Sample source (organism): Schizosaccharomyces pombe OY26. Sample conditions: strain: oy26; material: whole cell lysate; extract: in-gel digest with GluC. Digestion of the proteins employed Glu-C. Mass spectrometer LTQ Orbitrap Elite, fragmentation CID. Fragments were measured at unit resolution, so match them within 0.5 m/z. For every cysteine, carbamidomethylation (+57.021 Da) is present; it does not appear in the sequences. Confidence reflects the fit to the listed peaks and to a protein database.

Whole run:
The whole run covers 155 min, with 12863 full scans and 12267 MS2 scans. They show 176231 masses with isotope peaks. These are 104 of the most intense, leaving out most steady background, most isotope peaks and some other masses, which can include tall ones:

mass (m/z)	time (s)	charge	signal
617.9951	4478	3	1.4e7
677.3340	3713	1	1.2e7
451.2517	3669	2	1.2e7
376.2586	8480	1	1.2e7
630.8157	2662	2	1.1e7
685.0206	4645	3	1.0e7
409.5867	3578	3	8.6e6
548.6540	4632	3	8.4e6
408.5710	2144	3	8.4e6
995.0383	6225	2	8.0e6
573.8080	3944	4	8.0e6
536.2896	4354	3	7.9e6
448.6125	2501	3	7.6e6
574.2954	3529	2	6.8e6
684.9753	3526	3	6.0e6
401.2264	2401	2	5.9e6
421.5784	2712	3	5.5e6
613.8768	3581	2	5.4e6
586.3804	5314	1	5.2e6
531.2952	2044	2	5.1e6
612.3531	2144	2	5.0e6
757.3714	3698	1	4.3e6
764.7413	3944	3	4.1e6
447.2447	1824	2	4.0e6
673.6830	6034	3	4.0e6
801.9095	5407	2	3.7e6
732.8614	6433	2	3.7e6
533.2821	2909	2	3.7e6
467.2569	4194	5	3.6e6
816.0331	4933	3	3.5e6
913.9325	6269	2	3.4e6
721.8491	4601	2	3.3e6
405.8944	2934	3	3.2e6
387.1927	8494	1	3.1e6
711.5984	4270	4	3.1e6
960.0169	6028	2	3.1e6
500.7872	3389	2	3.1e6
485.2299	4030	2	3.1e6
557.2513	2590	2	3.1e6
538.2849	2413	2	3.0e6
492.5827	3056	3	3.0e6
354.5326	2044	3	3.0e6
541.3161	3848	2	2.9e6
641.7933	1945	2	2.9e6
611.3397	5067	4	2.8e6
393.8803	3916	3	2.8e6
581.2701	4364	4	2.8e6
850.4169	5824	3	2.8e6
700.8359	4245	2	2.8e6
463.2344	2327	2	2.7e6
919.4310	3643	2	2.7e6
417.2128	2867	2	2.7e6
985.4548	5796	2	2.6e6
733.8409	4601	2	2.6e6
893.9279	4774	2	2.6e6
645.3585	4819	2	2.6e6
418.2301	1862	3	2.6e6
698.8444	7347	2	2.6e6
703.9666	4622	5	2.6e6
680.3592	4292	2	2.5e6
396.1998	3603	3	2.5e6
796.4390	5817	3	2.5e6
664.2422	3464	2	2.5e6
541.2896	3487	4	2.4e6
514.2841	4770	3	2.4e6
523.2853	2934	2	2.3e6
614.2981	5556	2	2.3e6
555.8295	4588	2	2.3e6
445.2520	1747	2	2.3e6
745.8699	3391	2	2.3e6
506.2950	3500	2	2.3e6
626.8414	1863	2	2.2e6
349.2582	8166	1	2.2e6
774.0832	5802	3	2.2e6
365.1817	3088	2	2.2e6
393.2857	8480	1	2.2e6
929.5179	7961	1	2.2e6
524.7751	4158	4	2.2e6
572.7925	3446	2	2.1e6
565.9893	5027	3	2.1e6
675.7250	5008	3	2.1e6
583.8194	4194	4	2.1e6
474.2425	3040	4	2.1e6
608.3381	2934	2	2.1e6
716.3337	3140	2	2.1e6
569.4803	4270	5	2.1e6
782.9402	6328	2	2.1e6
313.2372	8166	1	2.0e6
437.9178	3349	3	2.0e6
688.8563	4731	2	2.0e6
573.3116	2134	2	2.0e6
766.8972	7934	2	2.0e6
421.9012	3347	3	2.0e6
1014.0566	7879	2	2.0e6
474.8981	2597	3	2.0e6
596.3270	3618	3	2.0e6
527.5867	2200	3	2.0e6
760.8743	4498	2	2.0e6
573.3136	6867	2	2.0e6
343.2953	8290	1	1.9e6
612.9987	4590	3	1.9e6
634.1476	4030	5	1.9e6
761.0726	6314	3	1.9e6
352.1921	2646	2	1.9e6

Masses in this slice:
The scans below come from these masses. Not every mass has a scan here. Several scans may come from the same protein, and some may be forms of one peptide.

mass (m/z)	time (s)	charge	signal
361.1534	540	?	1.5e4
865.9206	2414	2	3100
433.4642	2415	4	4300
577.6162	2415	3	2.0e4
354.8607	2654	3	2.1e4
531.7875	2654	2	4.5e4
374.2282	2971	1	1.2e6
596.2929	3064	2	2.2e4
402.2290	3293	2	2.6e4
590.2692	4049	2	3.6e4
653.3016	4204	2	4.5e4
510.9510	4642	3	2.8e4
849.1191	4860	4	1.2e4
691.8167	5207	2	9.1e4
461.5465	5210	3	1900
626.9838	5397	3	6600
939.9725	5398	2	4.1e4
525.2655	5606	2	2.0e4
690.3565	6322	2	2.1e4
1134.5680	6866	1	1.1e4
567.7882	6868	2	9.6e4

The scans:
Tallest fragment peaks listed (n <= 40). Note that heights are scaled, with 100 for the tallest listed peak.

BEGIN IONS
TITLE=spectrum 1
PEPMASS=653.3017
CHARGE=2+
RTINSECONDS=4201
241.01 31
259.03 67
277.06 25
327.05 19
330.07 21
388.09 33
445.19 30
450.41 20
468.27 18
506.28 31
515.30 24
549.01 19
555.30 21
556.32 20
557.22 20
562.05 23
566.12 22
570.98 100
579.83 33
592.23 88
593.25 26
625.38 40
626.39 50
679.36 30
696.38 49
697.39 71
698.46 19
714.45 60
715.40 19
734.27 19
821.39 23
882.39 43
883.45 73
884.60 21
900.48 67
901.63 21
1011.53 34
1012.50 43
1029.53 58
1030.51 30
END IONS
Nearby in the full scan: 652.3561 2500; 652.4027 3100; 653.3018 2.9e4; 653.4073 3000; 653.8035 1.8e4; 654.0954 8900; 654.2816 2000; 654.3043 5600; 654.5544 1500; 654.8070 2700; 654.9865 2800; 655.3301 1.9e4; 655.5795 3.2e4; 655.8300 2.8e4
Peak assignments: 277.06 = y2, 592.23 = y4, 734.27 = y6, 821.39 = y7, 714.45 = b7, 900.48 = b8, 1029.53 = b9, 515.30 = b9 2+, 579.83 = b10 2+, 468.27 = b4-NH3, 555.30 = b5-NH3, 625.38 = b6-H2O, 696.38 = b7-H2O, 697.39 = b7-NH3, 883.45 = b8-NH3, 1011.53 = b9-H2O, 1012.50 = b9-NH3, 593.25 = y4 13C, 698.46 = b7-NH3 13C, 715.40 = b7 13C, 884.60 = b8-NH3 13C, 901.63 = b8 13C, 1030.51 = b9 13C
Match: QDKLSAAWEEE [99%]

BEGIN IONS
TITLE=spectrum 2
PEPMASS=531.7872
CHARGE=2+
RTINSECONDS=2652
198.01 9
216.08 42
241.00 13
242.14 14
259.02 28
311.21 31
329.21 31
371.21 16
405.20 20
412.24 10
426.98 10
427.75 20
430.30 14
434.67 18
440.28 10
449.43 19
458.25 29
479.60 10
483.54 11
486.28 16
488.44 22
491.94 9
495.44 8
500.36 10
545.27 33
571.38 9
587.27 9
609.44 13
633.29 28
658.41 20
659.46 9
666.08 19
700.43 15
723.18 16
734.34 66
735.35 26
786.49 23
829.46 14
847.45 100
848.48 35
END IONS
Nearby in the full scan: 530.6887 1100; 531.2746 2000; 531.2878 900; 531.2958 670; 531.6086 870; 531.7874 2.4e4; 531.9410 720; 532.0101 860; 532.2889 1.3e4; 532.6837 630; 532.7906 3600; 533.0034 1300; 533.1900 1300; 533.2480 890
Peak assignments: 405.20 = y3, 633.29 = y5, 734.34 = y6, 847.45 = y7, 488.44 = y8 2+, 216.08 = b2, 329.21 = b3, 430.30 = b4, 545.27 = b5, 658.41 = b6, 786.49 = b7, 829.46 = y7-H2O, 311.21 = b3-H2O, 412.24 = b4-H2O, 659.46 = b6 13C, 735.35 = y6 13C, 848.48 = y7 13C
Match: SKLTDLKEE [99%]

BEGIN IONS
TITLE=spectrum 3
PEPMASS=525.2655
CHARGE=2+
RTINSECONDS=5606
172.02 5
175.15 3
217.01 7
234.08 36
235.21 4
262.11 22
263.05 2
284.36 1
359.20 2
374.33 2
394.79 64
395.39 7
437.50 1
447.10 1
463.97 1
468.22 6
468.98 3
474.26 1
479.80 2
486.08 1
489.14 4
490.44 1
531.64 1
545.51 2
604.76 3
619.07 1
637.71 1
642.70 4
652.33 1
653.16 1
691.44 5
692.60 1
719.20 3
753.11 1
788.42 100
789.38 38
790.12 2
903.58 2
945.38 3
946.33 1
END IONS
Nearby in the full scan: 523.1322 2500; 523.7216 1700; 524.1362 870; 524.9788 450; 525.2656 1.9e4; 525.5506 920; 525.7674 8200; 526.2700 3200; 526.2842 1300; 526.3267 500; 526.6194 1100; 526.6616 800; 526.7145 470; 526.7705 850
Peak assignments: 691.44 = y5, 788.42 = y6, 394.79 = y6 2+, 468.22 = y7 2+, 262.11 = b2, 359.20 = b3, 234.08 = a2, 692.60 = y5 13C, 789.38 = y6 13C
Match: NFPWMNIK [99%]

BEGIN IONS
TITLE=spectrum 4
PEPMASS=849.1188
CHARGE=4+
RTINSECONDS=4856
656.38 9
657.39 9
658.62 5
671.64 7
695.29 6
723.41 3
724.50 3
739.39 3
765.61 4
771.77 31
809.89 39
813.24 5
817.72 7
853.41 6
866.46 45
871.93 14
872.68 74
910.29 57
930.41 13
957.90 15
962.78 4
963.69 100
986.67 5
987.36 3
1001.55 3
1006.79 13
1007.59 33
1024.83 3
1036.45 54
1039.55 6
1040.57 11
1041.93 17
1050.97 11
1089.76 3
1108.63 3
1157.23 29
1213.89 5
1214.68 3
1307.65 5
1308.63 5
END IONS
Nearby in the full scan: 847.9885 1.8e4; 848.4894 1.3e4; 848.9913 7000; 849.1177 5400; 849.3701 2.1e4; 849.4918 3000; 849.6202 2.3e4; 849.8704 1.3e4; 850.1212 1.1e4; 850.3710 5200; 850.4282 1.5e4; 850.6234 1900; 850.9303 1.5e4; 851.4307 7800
Peak assignments: 930.41 = y15 2+, 986.67 = y16 2+, 1050.97 = y17 2+, 771.77 = y19 3+, 1213.89 = y20 2+, 1307.65 = y22 2+, 1006.79 = y25 3+, 871.93 = b16-H2O 2+, 1041.93 = y17-H2O 2+ or y17-NH3 2+
Match: AGCSMCLGMNPDQLKPYERCASTSNRNFE [90%]

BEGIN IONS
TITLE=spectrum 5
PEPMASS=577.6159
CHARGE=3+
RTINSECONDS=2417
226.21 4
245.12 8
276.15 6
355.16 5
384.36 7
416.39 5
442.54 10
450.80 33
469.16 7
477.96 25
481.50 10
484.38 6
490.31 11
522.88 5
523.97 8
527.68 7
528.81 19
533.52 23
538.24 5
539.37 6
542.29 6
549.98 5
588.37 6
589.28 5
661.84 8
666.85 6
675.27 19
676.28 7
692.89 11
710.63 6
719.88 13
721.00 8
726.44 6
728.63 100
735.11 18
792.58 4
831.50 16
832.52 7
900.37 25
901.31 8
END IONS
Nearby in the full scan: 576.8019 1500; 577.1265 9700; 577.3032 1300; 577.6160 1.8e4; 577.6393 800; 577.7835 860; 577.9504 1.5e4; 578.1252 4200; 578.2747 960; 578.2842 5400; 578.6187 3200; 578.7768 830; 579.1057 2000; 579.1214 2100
Peak assignments: 588.37 = y5, 675.27 = y6, 900.37 = y8, 450.80 = y8 2+, 692.89 = y12 2+, 728.63 = y13 2+, 792.58 = y14 2+, 276.15 = b2, 831.50 = b7, 416.39 = b7 2+, 735.11 = b13 2+, 490.31 = b13 3+, 533.52 = b14 3+, 245.12 = y2-H2O, 469.16 = y4-H2O, 528.81 = b9 2+ or y14 3+, 676.28 = y6 13C, 832.52 = b7 13C, 901.31 = y8 13C
Match: FKANKLEPQSTSHED [99%]

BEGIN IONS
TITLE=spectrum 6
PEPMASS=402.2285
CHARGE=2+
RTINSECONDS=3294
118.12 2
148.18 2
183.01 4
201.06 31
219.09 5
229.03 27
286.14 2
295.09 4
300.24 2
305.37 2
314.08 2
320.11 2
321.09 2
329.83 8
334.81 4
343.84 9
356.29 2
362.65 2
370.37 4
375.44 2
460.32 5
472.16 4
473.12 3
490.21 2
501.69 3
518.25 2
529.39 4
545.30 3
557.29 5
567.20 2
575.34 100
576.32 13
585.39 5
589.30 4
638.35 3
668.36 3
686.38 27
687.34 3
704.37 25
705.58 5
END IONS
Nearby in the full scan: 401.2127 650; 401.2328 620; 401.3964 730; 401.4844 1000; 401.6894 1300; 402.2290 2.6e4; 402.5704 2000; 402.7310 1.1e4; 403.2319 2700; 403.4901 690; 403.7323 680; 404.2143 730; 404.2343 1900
Peak assignments: 118.12 = y1, 219.09 = y2, 460.32 = y4, 575.34 = y5, 704.37 = y6, 229.03 = b2, 472.16 = b4, 585.39 = b5, 686.38 = b6, 668.36 = b6-H2O, 201.06 = a2, 343.84 = b6 2+ or y6-H2O 2+, 576.32 = y5 13C
Match: VEDKLTV [99%]

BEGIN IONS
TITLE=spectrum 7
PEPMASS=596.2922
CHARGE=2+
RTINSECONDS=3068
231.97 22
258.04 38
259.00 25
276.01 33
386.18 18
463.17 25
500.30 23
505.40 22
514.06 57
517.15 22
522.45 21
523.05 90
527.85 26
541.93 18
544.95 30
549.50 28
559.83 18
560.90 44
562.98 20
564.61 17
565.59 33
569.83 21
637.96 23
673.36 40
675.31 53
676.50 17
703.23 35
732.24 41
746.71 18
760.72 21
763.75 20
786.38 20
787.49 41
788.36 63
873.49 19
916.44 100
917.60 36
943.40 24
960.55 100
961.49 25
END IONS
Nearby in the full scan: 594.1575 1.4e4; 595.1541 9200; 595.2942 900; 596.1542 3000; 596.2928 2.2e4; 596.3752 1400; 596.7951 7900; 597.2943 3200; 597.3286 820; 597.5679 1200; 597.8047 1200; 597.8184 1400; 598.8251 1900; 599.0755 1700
Peak assignments: 276.01 = y2, 517.15 = y4, 673.36 = y5, 786.38 = y6, 873.49 = y7, 960.55 = y8, 560.90 = y9 2+, 231.97 = b2, 675.31 = b6, 788.36 = b7, 916.44 = b8, 386.18 = y3-H2O, 500.30 = y4-NH3, 676.50 = b6 13C, 917.60 = b8 13C, 961.49 = y8 13C
Match: ACSSLRLQQE [99%]

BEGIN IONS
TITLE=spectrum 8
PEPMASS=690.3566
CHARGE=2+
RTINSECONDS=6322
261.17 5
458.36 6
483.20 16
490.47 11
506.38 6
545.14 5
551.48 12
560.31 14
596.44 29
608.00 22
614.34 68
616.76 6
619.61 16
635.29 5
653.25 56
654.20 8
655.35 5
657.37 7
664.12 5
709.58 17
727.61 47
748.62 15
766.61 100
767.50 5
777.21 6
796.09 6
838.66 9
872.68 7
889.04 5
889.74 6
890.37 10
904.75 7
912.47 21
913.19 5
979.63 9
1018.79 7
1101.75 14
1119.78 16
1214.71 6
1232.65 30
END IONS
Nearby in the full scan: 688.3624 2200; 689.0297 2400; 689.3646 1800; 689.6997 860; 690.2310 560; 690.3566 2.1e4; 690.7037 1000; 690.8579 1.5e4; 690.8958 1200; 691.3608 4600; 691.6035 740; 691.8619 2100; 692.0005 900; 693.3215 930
Peak assignments: 261.17 = y2, 490.47 = y4, 653.25 = y5, 766.61 = y6, 458.36 = b5, 614.34 = b7, 727.61 = b8, 1018.79 = b10, 1119.78 = b11, 1232.65 = b12, 748.62 = y6-H2O, 904.75 = y8-H2O, 596.44 = b7-H2O, 709.58 = b8-H2O, 872.68 = b9-H2O, 1101.75 = b11-H2O, 1214.71 = b12-H2O, 654.20 = y5 13C, 767.50 = y6 13C
Match: AISADGVIYQTLE [99%]

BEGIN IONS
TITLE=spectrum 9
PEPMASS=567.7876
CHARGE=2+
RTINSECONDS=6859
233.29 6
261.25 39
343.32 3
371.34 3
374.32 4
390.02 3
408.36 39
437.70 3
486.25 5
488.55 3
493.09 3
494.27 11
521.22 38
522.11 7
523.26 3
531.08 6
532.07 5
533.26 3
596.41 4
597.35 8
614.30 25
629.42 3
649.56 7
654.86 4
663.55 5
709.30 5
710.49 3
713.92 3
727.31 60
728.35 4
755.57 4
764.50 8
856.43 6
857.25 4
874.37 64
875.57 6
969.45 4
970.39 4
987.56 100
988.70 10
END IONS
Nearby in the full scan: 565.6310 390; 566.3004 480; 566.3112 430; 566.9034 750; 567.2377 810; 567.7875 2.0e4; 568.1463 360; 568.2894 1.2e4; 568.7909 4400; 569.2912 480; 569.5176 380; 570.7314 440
Peak assignments: 261.25 = y2, 408.36 = y3, 521.22 = y4, 649.56 = y5, 764.50 = y6, 371.34 = b4, 486.25 = b5, 614.30 = b6, 727.31 = b7, 874.37 = b8, 987.56 = b9, 596.41 = b6-H2O, 597.35 = b6-NH3, 709.30 = b7-H2O, 856.43 = b8-H2O, 969.45 = b9-H2O, 343.32 = a4, 522.11 = y4 13C, 728.35 = b7 13C, 857.25 = b8-H2O 13C, 875.57 = b8 13C, 988.70 = b9 13C
Match: AEGLDQIFIE [99%]

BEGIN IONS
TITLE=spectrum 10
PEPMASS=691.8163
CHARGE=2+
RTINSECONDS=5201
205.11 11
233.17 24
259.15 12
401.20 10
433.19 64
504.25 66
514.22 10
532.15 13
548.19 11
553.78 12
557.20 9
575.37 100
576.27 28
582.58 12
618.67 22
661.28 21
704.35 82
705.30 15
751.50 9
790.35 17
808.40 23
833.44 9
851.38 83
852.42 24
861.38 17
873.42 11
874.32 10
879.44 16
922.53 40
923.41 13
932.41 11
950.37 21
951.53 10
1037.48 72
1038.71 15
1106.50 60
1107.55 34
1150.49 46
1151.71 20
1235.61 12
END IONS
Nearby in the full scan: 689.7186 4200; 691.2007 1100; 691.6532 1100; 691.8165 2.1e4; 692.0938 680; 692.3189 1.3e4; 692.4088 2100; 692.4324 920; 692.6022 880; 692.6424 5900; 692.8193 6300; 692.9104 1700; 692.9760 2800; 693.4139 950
Peak assignments: 433.19 = y3, 504.25 = y4, 575.37 = y5, 704.35 = y6, 851.38 = y7, 922.53 = y8, 1037.48 = y9, 1150.49 = y10, 233.17 = b2, 532.15 = b5, 808.40 = b7, 879.44 = b8, 950.37 = b9, 1106.50 = b10, 553.78 = b10 2+, 1235.61 = b11, 259.15 = y2-H2O, 557.20 = y5-H2O, 833.44 = y7-H2O, 514.22 = b5-H2O, 661.28 = b6-H2O, 790.35 = b7-H2O, 861.38 = b8-H2O, 932.41 = b9-H2O, 205.11 = a2, 576.27 = y5 13C, 705.30 = y6 13C, 852.42 = y7 13C, 923.41 = y8 13C, 951.53 = b9 13C, 1107.55 = b10 13C
Match: TMIDAFEAAREE [99%]

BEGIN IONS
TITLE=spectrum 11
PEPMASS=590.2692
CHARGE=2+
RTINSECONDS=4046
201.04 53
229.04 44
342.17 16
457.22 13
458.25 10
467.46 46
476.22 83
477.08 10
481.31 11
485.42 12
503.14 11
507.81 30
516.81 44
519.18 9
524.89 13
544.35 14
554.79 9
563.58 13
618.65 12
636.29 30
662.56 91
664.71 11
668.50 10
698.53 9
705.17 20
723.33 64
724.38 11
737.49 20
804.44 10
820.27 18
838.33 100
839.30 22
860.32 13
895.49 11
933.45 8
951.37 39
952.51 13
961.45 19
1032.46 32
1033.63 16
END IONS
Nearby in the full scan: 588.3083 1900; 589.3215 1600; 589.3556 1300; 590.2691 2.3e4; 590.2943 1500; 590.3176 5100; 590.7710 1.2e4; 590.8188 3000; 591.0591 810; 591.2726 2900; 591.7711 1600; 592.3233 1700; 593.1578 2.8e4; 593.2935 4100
Peak assignments: 476.22 = y4, 636.29 = y5, 723.33 = y6, 838.33 = y7, 951.37 = y8, 229.04 = b2, 342.17 = b3, 457.22 = b4, 544.35 = b5, 860.32 = b7, 961.45 = b8, 481.31 = b8 2+, 1032.46 = b9, 516.81 = b9 2+, 820.27 = y7-H2O, 201.04 = a2, 933.45 = y8-H2O or a8, 477.08 = y4 13C, 724.38 = y6 13C, 839.30 = y7 13C, 952.51 = y8 13C, 1033.63 = b9 13C
Match: DLLDSCRTAE [99%]

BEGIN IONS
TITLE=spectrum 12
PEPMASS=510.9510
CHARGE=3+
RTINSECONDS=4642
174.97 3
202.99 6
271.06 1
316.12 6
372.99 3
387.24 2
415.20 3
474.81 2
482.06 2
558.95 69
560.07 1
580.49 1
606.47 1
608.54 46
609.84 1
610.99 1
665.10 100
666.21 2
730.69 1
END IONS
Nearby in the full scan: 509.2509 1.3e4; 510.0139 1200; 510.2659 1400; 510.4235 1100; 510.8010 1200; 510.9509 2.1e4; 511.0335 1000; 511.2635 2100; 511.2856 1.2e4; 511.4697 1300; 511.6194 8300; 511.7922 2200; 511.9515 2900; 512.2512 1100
Peak assignments: 558.95 = y11 2+, 372.99 = y11 3+, 608.54 = y12 2+, 665.10 = y13 2+, 202.99 = b2, 316.12 = b3, 415.20 = b4, 174.97 = a2, 387.24 = a4
Match: AMIVPGSGLVKKMAE [90%]

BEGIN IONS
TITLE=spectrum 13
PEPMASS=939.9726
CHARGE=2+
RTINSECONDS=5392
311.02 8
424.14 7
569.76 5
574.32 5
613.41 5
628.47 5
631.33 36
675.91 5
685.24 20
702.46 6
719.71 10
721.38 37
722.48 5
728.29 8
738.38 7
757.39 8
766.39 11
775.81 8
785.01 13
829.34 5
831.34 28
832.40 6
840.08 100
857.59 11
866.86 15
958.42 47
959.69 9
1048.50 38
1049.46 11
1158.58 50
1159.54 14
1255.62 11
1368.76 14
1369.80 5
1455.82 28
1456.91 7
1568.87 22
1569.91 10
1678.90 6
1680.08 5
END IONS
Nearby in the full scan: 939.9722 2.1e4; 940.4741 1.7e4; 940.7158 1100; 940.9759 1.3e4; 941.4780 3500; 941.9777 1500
Peak assignments: 311.02 = y2, 424.14 = y3, 721.38 = y6, 1048.50 = y9, 1678.90 = y14, 840.08 = y14 2+, 702.46 = b6, 831.34 = b7, 1158.58 = b10, 1255.62 = b11, 628.47 = b11 2+, 1455.82 = b13, 728.29 = b13 2+, 1568.87 = b14, 785.01 = b14 2+, 685.24 = b6-NH3, 857.59 = b15-H2O 2+, 722.48 = y6 13C, 1049.46 = y9 13C, 1456.91 = b13 13C, 1569.91 = b14 13C, 1680.08 = y14 13C
Match: TVPKFEEPTEPTVIYE [99%]

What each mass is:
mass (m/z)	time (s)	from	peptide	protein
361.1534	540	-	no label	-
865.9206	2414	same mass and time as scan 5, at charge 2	FKANKLEPQSTSHED	hsp78
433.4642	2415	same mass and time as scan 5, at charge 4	FKANKLEPQSTSHED	hsp78
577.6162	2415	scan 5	FKANKLEPQSTSHED	hsp78
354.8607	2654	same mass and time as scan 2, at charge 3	SKLTDLKEE	hsp78
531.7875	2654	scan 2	SKLTDLKEE	hsp78
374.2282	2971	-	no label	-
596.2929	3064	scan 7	ACSSLRLQQE	hsp78
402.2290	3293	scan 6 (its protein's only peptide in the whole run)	VEDKLTV	SPAC1527.03 (rests on one peptide)
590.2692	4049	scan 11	DLLDSCRTAE	ade4
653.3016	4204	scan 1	QDKLSAAWEEE	hsp78
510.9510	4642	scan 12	AMIVPGSGLVKKMAE	leu2
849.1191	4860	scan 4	AGCSMCLGMNPDQLKPYERCASTSNRNFE	leu2
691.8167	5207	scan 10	TMIDAFEAAREE	leu2
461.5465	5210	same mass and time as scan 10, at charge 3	TMIDAFEAAREE	leu2
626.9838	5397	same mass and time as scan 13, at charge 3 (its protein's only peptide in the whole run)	TVPKFEEPTEPTVIYE	vtc4 (rests on one peptide)
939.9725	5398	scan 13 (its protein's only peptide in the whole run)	TVPKFEEPTEPTVIYE	vtc4 (rests on one peptide)
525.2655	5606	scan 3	NFPWMNIK	leu2
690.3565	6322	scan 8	AISADGVIYQTLE	ade4
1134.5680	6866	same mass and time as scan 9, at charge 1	AEGLDQIFIE	leu2
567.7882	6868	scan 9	AEGLDQIFIE	leu2

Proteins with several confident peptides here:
- Scans 1, 2, 5 and 7: 4 peptides of Heat shock protein 78, mitochondrial (hsp78, O74402). These scans cover residues 330-339, 379-398 and 789-803 of its 803 residues.
- Scans 3, 4, 9, 10 and 12: 5 peptides of 3-isopropylmalate dehydratase (leu2, O14289). These scans cover residues 386-410, 418-446 and 718-737 of its 758 residues.
- Scans 8 and 11: 2 peptides of Amidophosphoribosyltransferase (ade4, P41390). These scans cover residues 445-467 of its 533 residues.